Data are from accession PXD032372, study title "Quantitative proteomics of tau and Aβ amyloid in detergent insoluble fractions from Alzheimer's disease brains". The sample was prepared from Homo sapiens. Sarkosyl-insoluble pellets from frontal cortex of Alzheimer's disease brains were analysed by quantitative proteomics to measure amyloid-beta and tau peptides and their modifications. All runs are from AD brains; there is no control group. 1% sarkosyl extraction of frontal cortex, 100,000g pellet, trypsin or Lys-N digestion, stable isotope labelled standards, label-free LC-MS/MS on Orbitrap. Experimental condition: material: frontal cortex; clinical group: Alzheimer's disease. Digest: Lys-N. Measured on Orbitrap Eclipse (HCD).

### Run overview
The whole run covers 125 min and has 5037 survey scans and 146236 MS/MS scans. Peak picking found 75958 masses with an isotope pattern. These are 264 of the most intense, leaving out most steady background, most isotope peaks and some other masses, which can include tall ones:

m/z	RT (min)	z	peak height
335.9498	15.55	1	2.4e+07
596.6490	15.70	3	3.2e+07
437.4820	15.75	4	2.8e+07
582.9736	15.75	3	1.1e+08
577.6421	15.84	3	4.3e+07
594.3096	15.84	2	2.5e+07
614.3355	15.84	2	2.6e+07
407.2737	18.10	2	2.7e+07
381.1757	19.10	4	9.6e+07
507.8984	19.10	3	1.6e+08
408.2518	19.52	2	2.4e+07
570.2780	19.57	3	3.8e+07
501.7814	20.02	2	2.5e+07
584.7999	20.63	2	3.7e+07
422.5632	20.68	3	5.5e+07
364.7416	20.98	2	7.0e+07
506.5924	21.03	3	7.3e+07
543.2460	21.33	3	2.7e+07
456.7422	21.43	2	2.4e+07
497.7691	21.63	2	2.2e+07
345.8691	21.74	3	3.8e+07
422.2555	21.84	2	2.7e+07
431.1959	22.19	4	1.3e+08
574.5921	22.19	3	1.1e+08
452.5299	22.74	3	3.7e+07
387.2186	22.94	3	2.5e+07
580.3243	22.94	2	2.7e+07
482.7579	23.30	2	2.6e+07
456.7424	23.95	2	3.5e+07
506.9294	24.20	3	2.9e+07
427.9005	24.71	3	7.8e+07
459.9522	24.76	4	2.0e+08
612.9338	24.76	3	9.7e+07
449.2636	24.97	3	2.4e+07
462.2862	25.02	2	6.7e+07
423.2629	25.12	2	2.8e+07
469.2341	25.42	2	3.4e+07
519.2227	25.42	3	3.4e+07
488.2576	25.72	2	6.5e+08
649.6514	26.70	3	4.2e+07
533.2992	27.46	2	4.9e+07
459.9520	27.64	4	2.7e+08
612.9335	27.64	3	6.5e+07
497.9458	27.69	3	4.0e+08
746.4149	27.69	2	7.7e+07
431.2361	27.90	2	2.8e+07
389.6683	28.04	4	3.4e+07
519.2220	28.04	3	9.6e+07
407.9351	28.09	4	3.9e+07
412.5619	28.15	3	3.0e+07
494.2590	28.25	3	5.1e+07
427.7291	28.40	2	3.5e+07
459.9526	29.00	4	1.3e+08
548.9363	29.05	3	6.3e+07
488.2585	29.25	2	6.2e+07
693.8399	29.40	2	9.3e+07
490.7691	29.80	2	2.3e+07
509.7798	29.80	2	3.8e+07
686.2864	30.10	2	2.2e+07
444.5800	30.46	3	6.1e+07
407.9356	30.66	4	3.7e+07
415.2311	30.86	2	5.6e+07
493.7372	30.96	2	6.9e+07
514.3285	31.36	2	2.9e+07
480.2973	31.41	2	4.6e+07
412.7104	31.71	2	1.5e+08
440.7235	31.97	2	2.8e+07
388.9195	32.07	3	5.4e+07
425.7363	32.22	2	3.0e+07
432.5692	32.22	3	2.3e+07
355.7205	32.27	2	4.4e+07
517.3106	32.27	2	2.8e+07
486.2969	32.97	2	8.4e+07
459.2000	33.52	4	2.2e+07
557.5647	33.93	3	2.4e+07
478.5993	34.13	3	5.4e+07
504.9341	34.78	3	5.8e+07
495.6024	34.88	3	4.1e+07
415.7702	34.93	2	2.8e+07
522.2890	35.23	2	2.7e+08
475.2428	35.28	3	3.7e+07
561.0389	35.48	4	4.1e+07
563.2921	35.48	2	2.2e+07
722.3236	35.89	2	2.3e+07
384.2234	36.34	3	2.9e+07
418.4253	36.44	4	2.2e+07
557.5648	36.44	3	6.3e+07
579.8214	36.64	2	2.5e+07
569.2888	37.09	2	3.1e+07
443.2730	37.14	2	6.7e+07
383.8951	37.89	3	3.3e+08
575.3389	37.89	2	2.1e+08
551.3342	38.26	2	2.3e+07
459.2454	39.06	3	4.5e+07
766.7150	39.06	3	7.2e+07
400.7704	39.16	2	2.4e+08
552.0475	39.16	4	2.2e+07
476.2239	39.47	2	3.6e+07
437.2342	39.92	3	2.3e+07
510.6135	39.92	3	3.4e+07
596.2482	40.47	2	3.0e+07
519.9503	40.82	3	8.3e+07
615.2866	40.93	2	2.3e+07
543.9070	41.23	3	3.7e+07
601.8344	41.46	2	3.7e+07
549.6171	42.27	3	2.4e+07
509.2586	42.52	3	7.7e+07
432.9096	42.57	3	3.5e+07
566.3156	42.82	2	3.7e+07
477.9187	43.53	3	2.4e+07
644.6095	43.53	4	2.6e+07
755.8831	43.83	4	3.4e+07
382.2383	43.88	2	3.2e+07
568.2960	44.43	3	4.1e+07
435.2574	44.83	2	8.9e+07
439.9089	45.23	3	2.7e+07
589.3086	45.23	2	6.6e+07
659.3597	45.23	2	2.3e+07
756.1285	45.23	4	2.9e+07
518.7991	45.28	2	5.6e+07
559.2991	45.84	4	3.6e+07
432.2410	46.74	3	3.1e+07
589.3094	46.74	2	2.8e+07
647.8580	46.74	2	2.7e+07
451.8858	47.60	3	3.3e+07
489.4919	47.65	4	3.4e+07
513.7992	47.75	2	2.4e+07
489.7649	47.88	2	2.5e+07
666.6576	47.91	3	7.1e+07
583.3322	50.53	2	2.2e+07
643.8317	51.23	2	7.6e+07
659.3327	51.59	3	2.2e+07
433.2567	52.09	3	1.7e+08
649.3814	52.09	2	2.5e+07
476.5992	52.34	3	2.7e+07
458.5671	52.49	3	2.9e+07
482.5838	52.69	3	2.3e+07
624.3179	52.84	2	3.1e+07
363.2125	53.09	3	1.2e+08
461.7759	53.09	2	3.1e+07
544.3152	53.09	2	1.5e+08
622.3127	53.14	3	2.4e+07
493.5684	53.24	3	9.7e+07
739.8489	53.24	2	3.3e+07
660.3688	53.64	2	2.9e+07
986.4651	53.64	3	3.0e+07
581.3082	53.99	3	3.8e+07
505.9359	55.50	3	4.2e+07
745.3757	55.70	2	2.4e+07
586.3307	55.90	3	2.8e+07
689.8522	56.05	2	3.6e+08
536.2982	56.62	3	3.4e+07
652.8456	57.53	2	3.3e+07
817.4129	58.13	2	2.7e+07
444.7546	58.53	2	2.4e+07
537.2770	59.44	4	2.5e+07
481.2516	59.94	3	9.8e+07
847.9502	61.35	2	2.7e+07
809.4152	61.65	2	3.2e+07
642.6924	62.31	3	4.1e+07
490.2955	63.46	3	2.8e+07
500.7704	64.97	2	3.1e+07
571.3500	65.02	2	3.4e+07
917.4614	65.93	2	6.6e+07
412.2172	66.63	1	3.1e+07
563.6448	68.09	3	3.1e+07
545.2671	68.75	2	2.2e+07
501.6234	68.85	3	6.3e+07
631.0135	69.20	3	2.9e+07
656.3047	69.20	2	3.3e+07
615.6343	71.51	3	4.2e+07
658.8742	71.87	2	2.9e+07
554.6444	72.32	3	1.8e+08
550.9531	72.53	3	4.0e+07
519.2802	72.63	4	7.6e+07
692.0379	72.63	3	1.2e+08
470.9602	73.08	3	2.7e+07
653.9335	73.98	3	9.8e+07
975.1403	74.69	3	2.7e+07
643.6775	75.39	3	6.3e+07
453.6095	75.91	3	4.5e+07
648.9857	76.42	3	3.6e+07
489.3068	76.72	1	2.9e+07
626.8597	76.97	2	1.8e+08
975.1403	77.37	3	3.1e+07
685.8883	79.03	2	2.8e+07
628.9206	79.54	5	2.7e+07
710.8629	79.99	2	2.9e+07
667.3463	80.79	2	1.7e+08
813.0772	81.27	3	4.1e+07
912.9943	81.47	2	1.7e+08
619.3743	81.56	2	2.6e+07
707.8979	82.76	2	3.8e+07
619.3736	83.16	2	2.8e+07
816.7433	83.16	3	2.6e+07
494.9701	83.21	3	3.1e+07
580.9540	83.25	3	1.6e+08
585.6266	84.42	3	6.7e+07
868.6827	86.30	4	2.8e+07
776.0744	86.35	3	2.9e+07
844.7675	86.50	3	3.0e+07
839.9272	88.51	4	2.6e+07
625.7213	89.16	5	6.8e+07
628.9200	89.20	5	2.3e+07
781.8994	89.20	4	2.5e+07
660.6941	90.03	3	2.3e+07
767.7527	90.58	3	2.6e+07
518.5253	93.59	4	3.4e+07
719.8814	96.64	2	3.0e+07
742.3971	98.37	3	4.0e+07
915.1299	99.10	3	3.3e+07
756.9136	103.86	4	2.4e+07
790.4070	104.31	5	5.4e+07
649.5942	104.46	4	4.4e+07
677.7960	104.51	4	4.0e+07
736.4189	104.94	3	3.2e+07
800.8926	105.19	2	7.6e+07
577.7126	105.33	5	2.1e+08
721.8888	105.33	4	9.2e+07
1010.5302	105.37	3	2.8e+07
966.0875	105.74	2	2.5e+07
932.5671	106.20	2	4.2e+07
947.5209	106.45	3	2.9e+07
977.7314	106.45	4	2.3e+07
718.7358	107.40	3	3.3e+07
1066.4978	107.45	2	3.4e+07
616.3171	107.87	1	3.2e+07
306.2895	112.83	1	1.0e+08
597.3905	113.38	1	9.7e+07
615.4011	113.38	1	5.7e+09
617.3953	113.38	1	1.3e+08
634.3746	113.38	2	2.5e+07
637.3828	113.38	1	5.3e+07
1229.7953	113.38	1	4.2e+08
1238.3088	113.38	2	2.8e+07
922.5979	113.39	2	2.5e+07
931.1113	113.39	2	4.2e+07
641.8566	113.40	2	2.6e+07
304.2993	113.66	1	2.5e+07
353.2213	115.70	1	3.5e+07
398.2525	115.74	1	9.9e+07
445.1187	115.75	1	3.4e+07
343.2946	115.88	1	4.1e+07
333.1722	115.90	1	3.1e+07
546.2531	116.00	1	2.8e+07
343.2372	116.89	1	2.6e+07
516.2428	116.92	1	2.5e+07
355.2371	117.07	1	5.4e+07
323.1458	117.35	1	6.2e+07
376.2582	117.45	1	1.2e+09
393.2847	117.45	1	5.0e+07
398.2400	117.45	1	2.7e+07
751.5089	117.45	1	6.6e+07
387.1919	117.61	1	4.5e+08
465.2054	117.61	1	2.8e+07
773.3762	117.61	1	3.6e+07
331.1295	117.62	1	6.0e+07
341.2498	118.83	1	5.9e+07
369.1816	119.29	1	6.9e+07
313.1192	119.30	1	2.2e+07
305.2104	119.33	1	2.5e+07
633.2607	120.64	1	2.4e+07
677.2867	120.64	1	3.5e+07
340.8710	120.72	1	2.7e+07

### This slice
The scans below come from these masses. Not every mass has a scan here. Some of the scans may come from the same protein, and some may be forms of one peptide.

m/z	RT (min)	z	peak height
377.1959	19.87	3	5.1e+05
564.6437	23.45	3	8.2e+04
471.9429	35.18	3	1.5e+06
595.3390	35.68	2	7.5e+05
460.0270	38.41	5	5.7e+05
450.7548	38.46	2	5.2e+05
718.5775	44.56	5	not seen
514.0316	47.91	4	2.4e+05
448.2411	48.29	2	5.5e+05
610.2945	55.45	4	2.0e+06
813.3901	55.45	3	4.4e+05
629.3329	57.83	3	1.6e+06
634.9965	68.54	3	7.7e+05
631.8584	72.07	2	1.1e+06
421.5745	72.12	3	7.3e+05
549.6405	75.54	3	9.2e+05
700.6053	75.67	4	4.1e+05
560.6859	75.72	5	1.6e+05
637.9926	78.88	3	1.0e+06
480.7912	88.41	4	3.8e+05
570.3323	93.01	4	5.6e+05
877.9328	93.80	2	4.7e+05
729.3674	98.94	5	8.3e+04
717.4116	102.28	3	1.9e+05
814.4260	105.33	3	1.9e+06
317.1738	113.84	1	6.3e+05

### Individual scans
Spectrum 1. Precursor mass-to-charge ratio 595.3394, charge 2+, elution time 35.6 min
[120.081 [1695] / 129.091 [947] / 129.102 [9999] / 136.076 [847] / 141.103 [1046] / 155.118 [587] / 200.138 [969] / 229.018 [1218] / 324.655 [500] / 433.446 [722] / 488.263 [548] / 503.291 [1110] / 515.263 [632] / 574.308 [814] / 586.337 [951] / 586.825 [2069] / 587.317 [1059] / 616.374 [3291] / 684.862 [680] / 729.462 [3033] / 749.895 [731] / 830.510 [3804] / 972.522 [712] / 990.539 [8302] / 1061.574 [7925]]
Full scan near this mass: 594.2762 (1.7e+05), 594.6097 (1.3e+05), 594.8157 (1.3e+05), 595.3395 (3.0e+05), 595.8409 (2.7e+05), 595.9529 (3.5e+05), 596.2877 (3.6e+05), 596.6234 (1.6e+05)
Potential peptides:
1. KAC(cam)TILLRGAS [high]
Source protein: T-complex protein 1 subunit gamma (CCT3, P49368)
Marked peaks:
  200.138 b2
  503.291 y5
  574.308 b5
  586.337 p-H2O(2+)
  586.825 p-NH3(2+)
  616.374 y6
  729.462 y7
  830.510 y8
  972.522 y9-H2O
  990.539 y9
  1061.574 y10

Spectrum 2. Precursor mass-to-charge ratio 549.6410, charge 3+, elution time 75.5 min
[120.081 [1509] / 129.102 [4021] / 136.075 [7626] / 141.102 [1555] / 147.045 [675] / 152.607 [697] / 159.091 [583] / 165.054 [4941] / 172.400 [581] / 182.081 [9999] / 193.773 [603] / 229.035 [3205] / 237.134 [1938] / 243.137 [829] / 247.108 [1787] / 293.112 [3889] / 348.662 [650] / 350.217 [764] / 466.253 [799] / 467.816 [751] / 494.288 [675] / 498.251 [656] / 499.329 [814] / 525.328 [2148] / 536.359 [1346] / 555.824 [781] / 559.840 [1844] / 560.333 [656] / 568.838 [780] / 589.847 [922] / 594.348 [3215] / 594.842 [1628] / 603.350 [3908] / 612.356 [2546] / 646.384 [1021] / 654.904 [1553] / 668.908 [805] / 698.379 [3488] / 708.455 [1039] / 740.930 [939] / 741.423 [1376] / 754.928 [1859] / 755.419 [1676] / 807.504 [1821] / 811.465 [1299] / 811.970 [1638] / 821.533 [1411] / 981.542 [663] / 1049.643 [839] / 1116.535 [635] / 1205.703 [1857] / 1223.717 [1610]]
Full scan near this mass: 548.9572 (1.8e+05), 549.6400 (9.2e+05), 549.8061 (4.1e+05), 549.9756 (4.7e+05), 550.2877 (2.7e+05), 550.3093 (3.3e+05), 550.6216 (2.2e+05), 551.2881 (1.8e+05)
Potential peptides:
1. KNPRIVLLDSSLEY [high]
Source protein: T-complex protein 1 subunit gamma (CCT3, P49368)
Marked peaks:
  136.075 imm Y
  182.081 y1
  293.112 y2-H2O
  467.816 b8(2+)
  525.328 b9(2+)
  559.840 b10-H2O(2+)
  560.333 b10-NH3(2+)
  568.838 b10(2+)
  603.350 b11-H2O(2+)
  612.356 b11(2+)
  668.908 b12(2+)
  708.455 b6
  821.533 b7
  1049.643 b9
  1205.703 b11-H2O
  1223.717 b11

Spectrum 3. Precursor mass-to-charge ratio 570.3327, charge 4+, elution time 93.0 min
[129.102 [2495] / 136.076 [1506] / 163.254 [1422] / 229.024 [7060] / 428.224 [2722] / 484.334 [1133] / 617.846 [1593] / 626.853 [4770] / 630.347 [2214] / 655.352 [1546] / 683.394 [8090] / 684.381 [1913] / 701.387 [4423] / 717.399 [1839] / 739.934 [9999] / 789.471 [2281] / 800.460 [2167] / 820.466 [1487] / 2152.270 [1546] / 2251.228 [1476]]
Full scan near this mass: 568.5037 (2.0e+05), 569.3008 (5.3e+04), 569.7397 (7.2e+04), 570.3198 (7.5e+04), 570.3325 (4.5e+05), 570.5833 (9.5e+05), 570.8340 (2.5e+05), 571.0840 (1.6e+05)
Potential peptides:
1. KTAVETAVLLLRIDDIVSGHK [fairly high]
Source protein: T-complex protein 1 subunit gamma (CCT3, P49368)
Marked peaks:
  129.102 y1-H2O
  428.224 y4
  617.846 y11-H2O(2+)
  626.853 y11(2+)
  630.347 b6
  683.394 y12(2+)
  701.387 b7
  717.399 y20(3+)
  739.934 y13(2+)
  789.471 y14(2+)
  800.460 b8

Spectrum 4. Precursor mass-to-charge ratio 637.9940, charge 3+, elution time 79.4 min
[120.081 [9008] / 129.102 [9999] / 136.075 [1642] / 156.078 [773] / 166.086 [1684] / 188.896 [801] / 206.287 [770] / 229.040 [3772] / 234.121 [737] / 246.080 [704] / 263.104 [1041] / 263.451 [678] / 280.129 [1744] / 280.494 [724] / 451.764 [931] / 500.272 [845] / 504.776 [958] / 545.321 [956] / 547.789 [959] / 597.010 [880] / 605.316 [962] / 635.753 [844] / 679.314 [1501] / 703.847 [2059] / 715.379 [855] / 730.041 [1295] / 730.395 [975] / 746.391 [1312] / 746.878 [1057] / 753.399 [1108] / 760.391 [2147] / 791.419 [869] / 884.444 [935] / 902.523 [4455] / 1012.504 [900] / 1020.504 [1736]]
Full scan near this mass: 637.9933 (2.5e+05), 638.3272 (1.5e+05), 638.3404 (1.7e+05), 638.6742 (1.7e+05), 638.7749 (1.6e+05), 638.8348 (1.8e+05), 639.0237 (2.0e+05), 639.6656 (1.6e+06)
Potential peptides:
1. KFEQLSESAKEELINF [fairly high]
Source protein: Sorting nexin-5 (SNX5, Q9Y5X3)
Marked peaks:
  120.081 imm F
  166.086 y1
  263.104 y2-NH3
  280.129 y2
  500.272 int. KEEL
  703.847 b12(2+)
  715.379 b6-H2O
  760.391 b13(2+)
  1020.504 b9

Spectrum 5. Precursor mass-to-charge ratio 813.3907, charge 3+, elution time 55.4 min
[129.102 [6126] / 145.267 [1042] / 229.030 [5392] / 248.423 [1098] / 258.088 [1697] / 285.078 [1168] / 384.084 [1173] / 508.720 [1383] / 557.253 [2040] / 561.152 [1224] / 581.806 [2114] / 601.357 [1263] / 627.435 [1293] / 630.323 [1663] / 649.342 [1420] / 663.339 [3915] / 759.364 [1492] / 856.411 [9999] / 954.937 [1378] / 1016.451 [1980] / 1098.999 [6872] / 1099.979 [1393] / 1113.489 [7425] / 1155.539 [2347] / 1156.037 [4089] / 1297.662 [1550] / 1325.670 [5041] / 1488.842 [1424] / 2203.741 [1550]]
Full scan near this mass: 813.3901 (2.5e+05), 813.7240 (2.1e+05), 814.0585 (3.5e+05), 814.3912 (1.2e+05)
Potential peptides:
1. KIC(cam)EGFRASLYPC(cam)PETPQER [fairly high]
Source protein: V-type proton ATPase 116 kDa subunit a 1 (ATP6V0A1, Q93050)
Marked peaks:
  508.720 y8(2+)
  557.253 y9(2+)
  581.806 b10(2+)
  630.323 y5
  663.339 b11(2+)
  759.364 y6
  856.411 y7
  1016.451 y8
  1098.999 y18(2+)
  1113.489 y9
  1155.539 y19(2+)
  1156.037 y19(2+) iso1
  1325.670 b11

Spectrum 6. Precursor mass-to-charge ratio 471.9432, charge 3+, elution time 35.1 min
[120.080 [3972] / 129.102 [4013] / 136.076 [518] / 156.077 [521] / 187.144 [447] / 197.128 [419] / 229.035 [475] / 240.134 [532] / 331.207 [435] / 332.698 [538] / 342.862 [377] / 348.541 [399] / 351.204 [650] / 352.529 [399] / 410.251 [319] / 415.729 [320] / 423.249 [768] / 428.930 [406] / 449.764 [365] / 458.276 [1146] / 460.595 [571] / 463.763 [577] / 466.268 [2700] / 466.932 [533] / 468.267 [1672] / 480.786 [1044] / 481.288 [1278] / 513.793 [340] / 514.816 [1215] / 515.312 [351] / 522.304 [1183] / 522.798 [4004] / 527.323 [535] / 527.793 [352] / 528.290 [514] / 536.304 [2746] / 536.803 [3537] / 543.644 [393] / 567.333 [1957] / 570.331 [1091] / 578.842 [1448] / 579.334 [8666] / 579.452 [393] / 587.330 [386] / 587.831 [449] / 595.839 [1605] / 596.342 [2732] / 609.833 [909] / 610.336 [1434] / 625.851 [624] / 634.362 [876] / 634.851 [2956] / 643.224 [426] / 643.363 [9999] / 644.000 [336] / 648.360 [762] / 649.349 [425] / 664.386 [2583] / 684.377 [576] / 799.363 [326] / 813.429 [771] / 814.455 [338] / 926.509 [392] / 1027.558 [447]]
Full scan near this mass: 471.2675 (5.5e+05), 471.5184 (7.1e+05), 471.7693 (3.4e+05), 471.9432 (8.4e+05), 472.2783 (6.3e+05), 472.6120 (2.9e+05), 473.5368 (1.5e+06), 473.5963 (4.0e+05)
Potential peptides:
1. KQLTLEQLRRE [high]
Source protein: Coiled-coil domain-containing protein 6 (CCDC6, Q16204)
Marked peaks:
  120.080 b2-H2O(2+)
  240.134 b2-NH3
  351.204 y5(2+)
  415.729 y6(2+)
  463.763 y7-NH3(2+)
  466.268 p-NH3(3+)
  513.793 y8-H2O(2+)
  522.798 y8(2+)
  570.331 y9-H2O(2+)
  579.334 y9(2+)
  634.362 y10-H2O(2+)
  634.851 y10-NH3(2+)
  643.363 y10(2+)
  684.377 y5-NH3
  813.429 y6-NH3
  926.509 y7-NH3
  1027.558 y8-NH3

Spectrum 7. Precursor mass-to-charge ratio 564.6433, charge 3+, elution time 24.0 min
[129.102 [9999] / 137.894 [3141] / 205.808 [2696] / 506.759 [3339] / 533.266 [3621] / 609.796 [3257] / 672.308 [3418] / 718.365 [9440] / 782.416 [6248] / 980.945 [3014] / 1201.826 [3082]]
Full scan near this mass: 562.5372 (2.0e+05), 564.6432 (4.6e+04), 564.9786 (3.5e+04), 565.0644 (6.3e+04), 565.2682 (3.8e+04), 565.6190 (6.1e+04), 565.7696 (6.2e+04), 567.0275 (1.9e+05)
Potential peptides:
1. KKASFLRAQERAAES [low]
Source protein: Large ribosomal subunit protein uL18 (RPL5, P46777), if the peptide is right
Marked peaks:
  129.102 b2(2+)
  533.266 y5
  718.365 y13(2+)
  782.416 y14(2+)

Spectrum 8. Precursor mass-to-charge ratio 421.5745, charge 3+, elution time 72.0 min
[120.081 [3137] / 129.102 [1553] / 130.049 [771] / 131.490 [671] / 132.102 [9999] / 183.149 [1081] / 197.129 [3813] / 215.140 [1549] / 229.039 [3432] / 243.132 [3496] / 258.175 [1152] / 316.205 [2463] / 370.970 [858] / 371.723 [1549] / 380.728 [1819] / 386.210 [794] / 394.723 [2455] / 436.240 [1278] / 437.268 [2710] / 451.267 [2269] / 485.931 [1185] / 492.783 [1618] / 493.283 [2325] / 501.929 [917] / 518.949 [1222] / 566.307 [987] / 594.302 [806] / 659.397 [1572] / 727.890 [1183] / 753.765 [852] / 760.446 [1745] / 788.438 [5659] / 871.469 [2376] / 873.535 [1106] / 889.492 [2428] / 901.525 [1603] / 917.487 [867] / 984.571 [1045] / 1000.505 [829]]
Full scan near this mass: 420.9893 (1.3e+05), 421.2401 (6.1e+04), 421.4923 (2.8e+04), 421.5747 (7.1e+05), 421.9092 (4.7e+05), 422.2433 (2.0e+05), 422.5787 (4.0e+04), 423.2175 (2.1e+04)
Potential peptides:
1. KRNFLELTEL [fairly high]
Source protein: V-type proton ATPase 116 kDa subunit a 1 (ATP6V0A1, Q93050)
Marked peaks:
  120.081 imm F
  132.102 y1
  197.129 int. LT-H2O
  215.140 int. LT
  243.132 y2-H2O
  386.210 b6-NH3(2+)
  394.723 b6(2+)
  451.267 b7(2+)
  492.783 b8-H2O(2+)
  493.283 b8-NH3(2+)
  566.307 b9(2+)
  659.397 b5
  760.446 a6
  788.438 b6
  901.525 b7
  984.571 b8-H2O

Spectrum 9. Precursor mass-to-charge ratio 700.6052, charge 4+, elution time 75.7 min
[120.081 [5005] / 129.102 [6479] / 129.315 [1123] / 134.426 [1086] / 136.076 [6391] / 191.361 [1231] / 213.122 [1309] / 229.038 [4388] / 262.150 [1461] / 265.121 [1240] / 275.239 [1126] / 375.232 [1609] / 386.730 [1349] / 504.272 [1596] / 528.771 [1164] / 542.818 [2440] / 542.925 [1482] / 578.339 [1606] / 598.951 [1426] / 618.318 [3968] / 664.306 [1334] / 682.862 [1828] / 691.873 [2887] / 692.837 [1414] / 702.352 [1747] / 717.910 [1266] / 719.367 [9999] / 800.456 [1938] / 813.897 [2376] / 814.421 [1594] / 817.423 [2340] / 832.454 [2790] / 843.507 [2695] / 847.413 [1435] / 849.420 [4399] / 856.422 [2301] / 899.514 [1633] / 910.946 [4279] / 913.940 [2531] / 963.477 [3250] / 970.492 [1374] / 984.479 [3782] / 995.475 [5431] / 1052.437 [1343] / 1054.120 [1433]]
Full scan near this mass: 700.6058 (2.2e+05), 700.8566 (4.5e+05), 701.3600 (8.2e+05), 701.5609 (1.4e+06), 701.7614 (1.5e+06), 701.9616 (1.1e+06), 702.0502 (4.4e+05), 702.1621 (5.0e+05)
Potential peptides:
1. KEKETLAVNYEKEEEFLTNELSR [fairly high]
Source protein: Coiled-coil domain-containing protein 6 (CCDC6, Q16204)
Marked peaks:
  120.081 imm F
  136.076 imm Y
  262.150 y2
  375.232 y3
  504.272 y4
  618.318 y5
  719.367 y6
  800.456 b7
  832.454 y7
  899.514 b8
  910.946 b15(2+)
  984.479 b16(2+)

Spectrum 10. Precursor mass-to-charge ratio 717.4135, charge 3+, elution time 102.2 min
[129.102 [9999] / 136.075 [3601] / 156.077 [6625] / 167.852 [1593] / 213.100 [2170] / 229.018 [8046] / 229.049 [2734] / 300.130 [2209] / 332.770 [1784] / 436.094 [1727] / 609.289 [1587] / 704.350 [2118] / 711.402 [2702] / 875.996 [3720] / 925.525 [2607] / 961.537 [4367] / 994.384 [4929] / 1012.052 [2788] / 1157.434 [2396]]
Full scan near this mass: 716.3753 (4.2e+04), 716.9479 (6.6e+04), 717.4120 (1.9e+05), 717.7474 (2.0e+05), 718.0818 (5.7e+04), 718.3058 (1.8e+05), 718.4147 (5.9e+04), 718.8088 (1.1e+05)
Potential peptides:
1. KTAVETAVLLLRIDDIVSGH [fairly high]
Source protein: T-complex protein 1 subunit gamma (CCT3, P49368)
Marked peaks:
  156.077 y1
  213.100 y2
  300.130 y3
  609.289 y6-H2O
  711.402 p-H2O(3+)
  875.996 y16(2+)
  925.525 y17(2+)

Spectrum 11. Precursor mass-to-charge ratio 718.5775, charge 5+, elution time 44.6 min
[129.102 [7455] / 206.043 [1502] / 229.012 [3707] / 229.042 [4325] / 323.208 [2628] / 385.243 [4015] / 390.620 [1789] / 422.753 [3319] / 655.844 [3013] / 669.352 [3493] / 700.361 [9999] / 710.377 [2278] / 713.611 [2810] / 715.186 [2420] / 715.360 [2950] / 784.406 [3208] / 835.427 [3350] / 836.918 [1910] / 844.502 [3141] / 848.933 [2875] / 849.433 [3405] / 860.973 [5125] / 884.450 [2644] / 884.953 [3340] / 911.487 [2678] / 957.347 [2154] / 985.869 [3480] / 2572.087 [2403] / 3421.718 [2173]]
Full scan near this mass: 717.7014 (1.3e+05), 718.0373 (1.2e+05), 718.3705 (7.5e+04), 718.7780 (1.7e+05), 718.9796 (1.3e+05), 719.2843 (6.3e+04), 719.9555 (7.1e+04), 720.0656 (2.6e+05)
Potential peptides:
1. KSVATEERAAPSTAPAEATPPKPGEAEAPPKHPGVL [low]
Source protein: BAG family molecular chaperone regulator 3 (BAG3, O95817), if the peptide is right
Marked peaks:
  323.208 int. PPK
  385.243 y4
  422.753 y8(2+)
  655.844 b13-H2O(2+)
  700.361 b14(2+)
  715.186 p-NH3(5+)
  784.406 b16(2+)
  844.502 y8
  848.933 b17(2+)
  849.433 y26(3+)
  860.973 y17(2+)
  884.450 b18(2+)
  884.953 b18(2+) iso1
  911.487 y18(2+)

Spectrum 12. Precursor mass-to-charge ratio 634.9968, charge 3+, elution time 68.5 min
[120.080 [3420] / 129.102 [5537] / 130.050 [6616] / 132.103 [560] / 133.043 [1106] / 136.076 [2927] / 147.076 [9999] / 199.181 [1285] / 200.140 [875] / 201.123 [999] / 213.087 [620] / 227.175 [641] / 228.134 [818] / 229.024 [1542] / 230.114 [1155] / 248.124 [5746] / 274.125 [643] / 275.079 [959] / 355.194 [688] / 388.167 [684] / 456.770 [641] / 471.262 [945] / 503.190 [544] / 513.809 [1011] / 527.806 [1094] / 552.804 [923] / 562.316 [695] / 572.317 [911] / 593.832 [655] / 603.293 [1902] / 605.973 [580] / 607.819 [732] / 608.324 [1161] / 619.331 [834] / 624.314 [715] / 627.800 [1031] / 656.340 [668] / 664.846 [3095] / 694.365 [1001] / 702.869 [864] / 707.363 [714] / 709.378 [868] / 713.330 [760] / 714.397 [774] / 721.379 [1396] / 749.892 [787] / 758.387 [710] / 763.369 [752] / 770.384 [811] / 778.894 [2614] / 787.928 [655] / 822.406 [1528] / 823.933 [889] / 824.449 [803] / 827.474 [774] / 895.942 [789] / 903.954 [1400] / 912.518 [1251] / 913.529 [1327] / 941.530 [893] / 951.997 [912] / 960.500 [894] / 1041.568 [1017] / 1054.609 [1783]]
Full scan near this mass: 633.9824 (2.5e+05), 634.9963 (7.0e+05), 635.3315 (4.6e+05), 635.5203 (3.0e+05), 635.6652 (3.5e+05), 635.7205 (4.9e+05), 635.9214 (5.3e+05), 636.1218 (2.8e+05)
Potential peptides:
1. KAIYHTLNLC(cam)NIDVTQ [high]
Source protein: V-type proton ATPase 116 kDa subunit a 1 (ATP6V0A1, Q93050)
Marked peaks:
  130.050 y1-NH3
  133.043 imm C(cam)
  136.076 imm Y
  147.076 y1
  200.140 b2
  201.123 int. VT
  228.134 int. LN
  230.114 y2-H2O
  248.124 y2
  275.079 int. C(cam)N
  388.167 int. NLC(cam)
  471.262 b8(2+)
  503.190 int. C(cam)NID
  527.806 b9(2+)
  607.819 b10(2+)
  656.340 b11-NH3(2+)
  664.846 b11(2+)
  714.397 b6
  721.379 b12(2+)
  770.384 b13-NH3(2+)
  778.894 b13(2+)
  827.474 b7
  913.529 a8
  941.530 b8
  951.997 p(2+)
  1054.609 b9

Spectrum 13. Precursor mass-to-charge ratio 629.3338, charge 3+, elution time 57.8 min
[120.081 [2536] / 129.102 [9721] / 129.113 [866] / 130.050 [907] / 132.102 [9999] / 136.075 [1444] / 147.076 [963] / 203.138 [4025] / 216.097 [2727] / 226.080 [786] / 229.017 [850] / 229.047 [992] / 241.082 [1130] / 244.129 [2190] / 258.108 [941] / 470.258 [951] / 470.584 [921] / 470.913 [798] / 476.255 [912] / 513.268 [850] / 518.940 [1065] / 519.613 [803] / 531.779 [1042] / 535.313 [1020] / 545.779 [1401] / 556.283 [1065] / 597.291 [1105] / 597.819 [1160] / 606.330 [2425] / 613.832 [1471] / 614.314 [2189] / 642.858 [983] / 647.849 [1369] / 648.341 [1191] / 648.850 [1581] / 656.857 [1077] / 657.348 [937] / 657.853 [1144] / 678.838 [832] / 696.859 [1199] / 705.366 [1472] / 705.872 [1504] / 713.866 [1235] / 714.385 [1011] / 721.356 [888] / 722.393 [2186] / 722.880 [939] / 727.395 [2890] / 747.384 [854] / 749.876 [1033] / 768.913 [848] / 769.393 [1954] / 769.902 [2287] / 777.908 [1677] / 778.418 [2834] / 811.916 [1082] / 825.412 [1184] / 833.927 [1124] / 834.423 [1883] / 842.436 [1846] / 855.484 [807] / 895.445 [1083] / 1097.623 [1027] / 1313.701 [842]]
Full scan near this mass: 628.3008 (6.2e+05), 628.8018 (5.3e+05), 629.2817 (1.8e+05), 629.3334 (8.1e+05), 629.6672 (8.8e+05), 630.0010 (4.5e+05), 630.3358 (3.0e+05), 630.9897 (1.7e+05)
Potential peptides:
1. KIENELKEINTNQEAL [high]
Source protein: V-type proton ATPase 116 kDa subunit a 1 (ATP6V0A1, Q93050)
Marked peaks:
  132.102 y1
  203.138 y2
  597.291 b5-NH3
  597.819 b10-NH3(2+)
  606.330 b10(2+)
  614.314 b5
  647.849 b11-H2O(2+)
  648.341 b11-NH3(2+)
  656.857 b11(2+)
  705.366 b12-NH3(2+)
  705.872 b12-NH3(2+) iso1
  727.395 b6
  749.876 y13-NH3(2+)
  768.913 b13-H2O(2+)
  769.393 b13-NH3(2+)
  769.902 b13-NH3(2+) iso1
  777.908 b13(2+)
  833.927 b14-NH3(2+)
  834.423 b14-NH3(2+) iso1
  842.436 b14(2+)
  855.484 b7
  1097.623 b9

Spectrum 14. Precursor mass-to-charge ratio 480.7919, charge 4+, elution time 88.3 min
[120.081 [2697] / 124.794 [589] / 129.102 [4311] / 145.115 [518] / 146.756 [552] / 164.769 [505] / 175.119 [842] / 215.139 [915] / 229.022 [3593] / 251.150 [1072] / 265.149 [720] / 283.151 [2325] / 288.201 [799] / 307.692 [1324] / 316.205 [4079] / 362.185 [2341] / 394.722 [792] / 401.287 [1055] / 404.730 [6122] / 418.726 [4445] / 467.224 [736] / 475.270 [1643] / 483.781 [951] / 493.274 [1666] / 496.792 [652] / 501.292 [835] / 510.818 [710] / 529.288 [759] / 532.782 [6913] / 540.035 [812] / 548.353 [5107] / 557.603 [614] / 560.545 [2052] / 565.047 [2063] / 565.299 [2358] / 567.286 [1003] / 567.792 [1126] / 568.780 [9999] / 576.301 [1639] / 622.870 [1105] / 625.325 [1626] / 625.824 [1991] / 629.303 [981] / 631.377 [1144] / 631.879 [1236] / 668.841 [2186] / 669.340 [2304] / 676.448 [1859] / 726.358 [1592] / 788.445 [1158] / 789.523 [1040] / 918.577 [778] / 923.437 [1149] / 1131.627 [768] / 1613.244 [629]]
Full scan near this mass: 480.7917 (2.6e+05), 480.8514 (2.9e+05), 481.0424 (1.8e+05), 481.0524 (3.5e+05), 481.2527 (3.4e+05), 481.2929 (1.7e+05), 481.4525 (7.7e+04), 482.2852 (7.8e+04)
Against scan 8, this peptide measures about 657.44 Da heavier. The peaks in common include scan 8's b6 and b6(2+). Shifted by that mass: that scan's y1 to 789.523 (y6 here).
Potential peptides:
1. KRNFLELTELKFILR [high]
Source protein: V-type proton ATPase 116 kDa subunit a 1 (ATP6V0A1, Q93050)
Marked peaks:
  120.081 imm F
  175.119 y1
  265.149 b4-NH3(2+)
  288.201 y2
  394.722 b6(2+)
  401.287 y3
  493.274 b8-NH3(2+)
  529.288 b4-NH3
  548.353 y4
  622.870 y10-NH3(2+)
  631.377 y10(2+)
  631.879 y10(2+) iso1
  676.448 y5
  788.445 b6
  789.523 y6
  918.577 y7
  1131.627 b9

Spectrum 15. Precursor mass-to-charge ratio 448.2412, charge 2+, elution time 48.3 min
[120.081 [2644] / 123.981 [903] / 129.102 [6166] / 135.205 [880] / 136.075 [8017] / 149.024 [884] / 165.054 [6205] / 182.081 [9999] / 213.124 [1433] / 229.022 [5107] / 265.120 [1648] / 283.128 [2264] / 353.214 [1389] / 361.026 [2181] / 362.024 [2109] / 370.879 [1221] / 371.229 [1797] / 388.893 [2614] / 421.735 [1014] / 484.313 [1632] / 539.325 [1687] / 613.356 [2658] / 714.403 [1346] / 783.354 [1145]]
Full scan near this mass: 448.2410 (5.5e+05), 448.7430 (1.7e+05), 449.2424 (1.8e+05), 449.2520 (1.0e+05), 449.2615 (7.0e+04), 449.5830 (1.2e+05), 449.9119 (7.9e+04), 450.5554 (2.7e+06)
Potential peptides:
1. KIELETY [fairly high]
Source protein: Coiled-coil domain-containing protein 6 (CCDC6, Q16204)
Marked peaks:
  136.075 imm Y
  182.081 y1
  265.120 y2-H2O
  283.128 y2
  353.214 b3-H2O
  371.229 b3
  484.313 b4
  613.356 b5
  714.403 b6

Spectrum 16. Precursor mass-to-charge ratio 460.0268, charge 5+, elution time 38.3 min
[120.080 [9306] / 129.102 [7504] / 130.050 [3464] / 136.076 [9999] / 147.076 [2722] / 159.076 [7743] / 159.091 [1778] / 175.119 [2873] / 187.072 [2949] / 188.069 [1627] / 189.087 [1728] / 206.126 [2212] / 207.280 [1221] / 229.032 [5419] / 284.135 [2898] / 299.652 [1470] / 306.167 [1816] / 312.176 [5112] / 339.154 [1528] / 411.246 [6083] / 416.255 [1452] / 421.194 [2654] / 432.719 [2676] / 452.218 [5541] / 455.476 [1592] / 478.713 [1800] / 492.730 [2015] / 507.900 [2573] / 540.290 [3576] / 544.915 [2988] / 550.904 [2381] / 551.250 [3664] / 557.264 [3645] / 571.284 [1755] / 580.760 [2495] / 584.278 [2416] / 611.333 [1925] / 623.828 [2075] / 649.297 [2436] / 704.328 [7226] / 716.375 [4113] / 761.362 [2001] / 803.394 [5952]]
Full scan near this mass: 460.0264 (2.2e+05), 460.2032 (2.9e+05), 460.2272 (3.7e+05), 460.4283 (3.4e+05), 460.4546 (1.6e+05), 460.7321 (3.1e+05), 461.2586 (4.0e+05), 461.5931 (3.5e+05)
Potential peptides:
1. KRFPGYDSESKEFNAEVHR [fairly high]
Source protein: Large ribosomal subunit protein uL18 (RPL5, P46777)
Marked peaks:
  120.080 imm F
  136.076 imm Y
  175.119 y1
  206.126 y3(2+)
  306.167 y5(2+)
  312.176 y2
  411.246 y3
  432.719 b7(2+)
  492.730 y8-NH3(2+)
  540.290 y4
  584.278 b10(2+)
  611.333 y5
  704.328 b12-NH3(2+)

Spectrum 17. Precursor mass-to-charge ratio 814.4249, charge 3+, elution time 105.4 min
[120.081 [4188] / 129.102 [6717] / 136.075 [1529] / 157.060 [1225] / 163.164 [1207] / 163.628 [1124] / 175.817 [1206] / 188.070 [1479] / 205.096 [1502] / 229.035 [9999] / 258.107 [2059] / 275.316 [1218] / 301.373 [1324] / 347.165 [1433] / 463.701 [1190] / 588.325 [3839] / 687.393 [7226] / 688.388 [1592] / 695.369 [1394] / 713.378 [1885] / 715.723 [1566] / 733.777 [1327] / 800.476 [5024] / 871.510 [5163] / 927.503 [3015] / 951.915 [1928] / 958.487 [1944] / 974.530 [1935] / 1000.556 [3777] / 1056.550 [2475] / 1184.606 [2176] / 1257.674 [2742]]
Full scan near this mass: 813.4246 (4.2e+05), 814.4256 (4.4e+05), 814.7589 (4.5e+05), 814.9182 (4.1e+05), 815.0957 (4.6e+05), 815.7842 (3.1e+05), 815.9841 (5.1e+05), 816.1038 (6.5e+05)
Potential peptides:
1. KIDLENTLEQEQEALVNRLW [high]
Source protein: Coiled-coil domain-containing protein 6 (CCDC6, Q16204)
Marked peaks:
  205.096 y1
  258.107 int. EQ
  588.325 y4
  687.393 y5
  695.369 b6-H2O
  713.378 b6
  800.476 y6
  871.510 y7
  927.503 b8
  1000.556 y8
  1056.550 b9
  1184.606 b10
  1257.674 y10

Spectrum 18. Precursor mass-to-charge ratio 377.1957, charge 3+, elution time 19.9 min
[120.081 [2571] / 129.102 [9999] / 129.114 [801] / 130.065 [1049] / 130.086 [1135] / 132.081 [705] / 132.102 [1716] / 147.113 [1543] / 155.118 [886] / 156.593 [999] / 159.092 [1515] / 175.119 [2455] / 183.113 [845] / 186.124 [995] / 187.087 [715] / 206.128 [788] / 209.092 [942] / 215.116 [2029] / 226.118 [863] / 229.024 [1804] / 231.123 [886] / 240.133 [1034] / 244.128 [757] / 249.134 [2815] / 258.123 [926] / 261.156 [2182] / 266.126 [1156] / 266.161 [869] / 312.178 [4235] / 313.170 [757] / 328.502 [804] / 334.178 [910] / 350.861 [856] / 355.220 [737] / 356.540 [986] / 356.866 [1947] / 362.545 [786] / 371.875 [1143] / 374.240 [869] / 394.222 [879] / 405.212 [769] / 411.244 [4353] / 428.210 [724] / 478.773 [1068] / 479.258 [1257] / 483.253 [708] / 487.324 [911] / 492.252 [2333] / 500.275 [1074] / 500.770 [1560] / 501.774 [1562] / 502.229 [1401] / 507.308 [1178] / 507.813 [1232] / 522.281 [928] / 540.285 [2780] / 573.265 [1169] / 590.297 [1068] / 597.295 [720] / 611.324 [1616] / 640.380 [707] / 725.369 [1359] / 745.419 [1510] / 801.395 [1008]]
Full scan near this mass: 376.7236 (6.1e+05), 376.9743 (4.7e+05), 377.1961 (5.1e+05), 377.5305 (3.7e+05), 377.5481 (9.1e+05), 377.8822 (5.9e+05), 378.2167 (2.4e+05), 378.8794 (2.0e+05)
Relative to scan 16, this peptide measures about 1166.53 Da lighter. The peaks in common include that scan's y1, y2, y3, y3(2+), y4 and y5.
Potential peptides:
1. KEFNAEVHR [high]
Source protein: Large ribosomal subunit protein uL18 (RPL5, P46777)
Marked peaks:
  120.081 imm F
  129.114 imm R
  156.593 y2(2+)
  175.119 y1
  206.128 y3(2+)
  240.133 b2-H2O
  312.178 y2
  394.222 y3-NH3
  405.212 b3
  411.244 y3
  428.210 y7-NH3(2+)
  502.229 b4-NH3
  522.281 y4-H2O
  540.285 y4
  573.265 b5-NH3
  590.297 b5
  611.324 y5
  725.369 y6

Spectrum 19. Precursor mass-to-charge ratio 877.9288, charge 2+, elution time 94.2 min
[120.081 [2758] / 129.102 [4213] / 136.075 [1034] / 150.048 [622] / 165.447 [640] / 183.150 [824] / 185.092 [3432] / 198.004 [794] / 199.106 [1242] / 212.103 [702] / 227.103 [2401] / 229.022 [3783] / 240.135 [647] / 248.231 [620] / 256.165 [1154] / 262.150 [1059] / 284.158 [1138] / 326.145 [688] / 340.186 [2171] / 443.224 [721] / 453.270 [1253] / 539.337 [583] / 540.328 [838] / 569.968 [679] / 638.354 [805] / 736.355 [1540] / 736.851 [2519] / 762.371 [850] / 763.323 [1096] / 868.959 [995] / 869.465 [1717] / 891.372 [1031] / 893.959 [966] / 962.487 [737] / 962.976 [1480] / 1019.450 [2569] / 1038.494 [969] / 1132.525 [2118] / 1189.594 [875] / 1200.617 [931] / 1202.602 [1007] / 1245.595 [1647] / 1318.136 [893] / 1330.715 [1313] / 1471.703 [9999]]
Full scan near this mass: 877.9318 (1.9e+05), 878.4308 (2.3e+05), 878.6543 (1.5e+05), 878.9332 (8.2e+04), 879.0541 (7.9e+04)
Potential peptides:
1. (ac)-AAVPELLQQQEEDRS [high]
Source protein: Sorting nexin-5 (SNX5, Q9Y5X3)
Marked peaks:
  185.092 b2
  256.165 a3
  262.150 y2
  284.158 b3
  340.186 int. PEL
  453.270 int. PELL
  736.355 y12(2+)
  736.851 y12(2+) iso1
  763.323 y6
  891.372 y7
  1019.450 y8
  1132.525 y9
  1245.595 y10
  1471.703 y12

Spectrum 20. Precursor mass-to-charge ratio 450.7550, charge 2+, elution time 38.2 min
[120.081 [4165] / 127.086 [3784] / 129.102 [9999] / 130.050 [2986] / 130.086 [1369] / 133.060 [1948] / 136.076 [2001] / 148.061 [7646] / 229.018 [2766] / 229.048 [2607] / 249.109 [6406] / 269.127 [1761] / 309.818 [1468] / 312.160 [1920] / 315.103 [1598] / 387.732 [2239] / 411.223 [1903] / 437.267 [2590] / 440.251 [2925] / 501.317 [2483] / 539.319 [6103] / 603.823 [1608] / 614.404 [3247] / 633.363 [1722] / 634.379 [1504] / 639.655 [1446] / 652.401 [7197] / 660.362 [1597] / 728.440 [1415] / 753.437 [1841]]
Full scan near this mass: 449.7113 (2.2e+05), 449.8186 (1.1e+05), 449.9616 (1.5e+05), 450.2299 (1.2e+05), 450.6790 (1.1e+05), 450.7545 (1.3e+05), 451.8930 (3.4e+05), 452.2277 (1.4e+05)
Potential peptides:
1. KPDVVITE [fairly high]
2. KAPLEITE [very low]
Different peptides fit this precursor.
Source protein: T-complex protein 1 subunit gamma (CCT3, P49368)
Marked peaks (first sequence):
  130.050 y1-H2O
  148.061 y1
  249.109 y2
  411.223 int. PDVV
  440.251 b4
  539.319 b5
  652.401 b6

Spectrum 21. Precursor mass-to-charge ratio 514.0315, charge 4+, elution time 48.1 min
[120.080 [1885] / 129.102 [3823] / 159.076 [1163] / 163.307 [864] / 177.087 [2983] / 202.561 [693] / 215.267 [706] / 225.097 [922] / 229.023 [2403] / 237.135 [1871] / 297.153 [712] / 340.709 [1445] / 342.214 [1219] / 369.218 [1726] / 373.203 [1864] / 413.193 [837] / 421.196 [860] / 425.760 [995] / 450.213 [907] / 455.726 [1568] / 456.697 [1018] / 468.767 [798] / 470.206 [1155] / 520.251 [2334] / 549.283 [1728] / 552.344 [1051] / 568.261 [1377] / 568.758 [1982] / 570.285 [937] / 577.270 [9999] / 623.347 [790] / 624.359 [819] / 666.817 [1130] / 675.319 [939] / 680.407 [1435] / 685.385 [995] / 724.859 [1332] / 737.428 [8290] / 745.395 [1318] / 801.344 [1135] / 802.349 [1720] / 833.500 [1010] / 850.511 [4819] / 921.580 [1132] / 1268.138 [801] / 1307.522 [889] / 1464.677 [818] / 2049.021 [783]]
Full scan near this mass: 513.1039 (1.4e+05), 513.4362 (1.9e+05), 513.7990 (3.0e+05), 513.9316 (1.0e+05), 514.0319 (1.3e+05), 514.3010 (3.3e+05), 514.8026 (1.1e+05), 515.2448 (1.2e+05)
Potential peptides: unknown
A peptide near this m/z would explain some peaks: KVNPIQGLAS, 2+, precursor 513.80. Ions: y2 177.087, b3 342.214, b6 680.407, y7 685.385, b7 737.428, b8 850.511

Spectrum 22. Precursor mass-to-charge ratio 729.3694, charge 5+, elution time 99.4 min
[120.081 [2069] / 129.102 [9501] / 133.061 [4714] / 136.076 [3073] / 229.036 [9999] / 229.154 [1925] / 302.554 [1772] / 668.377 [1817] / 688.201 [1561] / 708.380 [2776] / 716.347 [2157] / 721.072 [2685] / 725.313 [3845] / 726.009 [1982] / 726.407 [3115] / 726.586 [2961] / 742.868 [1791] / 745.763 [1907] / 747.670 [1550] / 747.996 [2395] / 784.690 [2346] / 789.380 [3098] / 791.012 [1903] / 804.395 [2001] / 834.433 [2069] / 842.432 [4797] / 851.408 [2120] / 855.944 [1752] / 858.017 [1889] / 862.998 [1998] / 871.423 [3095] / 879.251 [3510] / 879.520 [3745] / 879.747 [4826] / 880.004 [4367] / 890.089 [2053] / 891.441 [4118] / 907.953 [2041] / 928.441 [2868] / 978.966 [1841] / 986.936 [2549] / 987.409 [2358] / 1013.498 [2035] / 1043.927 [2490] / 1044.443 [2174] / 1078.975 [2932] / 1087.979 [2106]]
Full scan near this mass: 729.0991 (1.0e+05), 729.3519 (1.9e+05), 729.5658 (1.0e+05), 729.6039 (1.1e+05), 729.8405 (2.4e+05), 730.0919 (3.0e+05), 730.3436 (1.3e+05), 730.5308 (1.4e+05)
Potential peptides: no peptide assigned

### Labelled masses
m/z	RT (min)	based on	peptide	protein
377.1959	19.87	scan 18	KEFNAEVHR	RPL5
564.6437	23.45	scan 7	KKASFLRAQERAAES (uncertain)	RPL5, if the peptide is right
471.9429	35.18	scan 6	KQLTLEQLRRE	CCDC6
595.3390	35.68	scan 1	KAC(cam)TILLRGAS	CCT3
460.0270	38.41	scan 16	KRFPGYDSESKEFNAEVHR	RPL5
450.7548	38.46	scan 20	KPDVVITE	CCT3
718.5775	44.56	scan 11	KSVATEERAAPSTAPAEATPPKPGEAEAPPKHPGVL (uncertain)	BAG3, if the peptide is right
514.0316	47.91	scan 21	unlabelled	-
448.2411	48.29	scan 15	KIELETY	CCDC6
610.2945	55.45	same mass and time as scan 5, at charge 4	KIC(cam)EGFRASLYPC(cam)PETPQER	ATP6V0A1
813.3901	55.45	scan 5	KIC(cam)EGFRASLYPC(cam)PETPQER	ATP6V0A1
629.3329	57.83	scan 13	KIENELKEINTNQEAL	ATP6V0A1
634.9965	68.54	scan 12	KAIYHTLNLC(cam)NIDVTQ	ATP6V0A1
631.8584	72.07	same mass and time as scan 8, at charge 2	KRNFLELTEL	ATP6V0A1
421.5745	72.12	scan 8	KRNFLELTEL	ATP6V0A1
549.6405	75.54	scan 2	KNPRIVLLDSSLEY	CCT3
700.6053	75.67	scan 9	KEKETLAVNYEKEEEFLTNELSR	CCDC6
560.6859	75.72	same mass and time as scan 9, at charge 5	KEKETLAVNYEKEEEFLTNELSR	CCDC6
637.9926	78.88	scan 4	KFEQLSESAKEELINF	SNX5
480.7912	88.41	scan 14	KRNFLELTELKFILR	ATP6V0A1
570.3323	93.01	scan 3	KTAVETAVLLLRIDDIVSGHK	CCT3
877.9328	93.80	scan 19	(ac)-AAVPELLQQQEEDRS	SNX5
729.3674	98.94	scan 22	unlabelled	-
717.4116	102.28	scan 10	KTAVETAVLLLRIDDIVSGH	CCT3
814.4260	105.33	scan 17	KIDLENTLEQEQEALVNRLW	CCDC6
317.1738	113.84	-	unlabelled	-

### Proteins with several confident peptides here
- Scans 1, 2, 3, 10 and 20: 5 peptides of T-complex protein 1 subunit gamma (CCT3, P49368). These scans cover residues 234-247, 286-293, 370-380 and 507-527 of its 545 residues.
- Scans 4 and 19: 2 peptides of Sorting nexin-5 (SNX5, Q9Y5X3). These scans cover residues 2-16 and 349-364 of its 404 residues.
- Scans 5, 8, 12, 13 and 14: 5 peptides of V-type proton ATPase 116 kDa subunit a 1 (ATP6V0A1, Q93050). These scans cover residues 103-133, 235-254 and 301-316 of its 837 residues.
- Scans 6, 9, 15 and 17: 4 peptides of Coiled-coil domain-containing protein 6 (CCDC6, Q16204). These scans cover residues 74-80, 125-147 and 188-218 of its 474 residues.
- Scans 16 and 18: 2 peptides of Large ribosomal subunit protein uL18 (RPL5, P46777). These scans cover residues 178-196 of its 297 residues. Scan 7 may belong here too.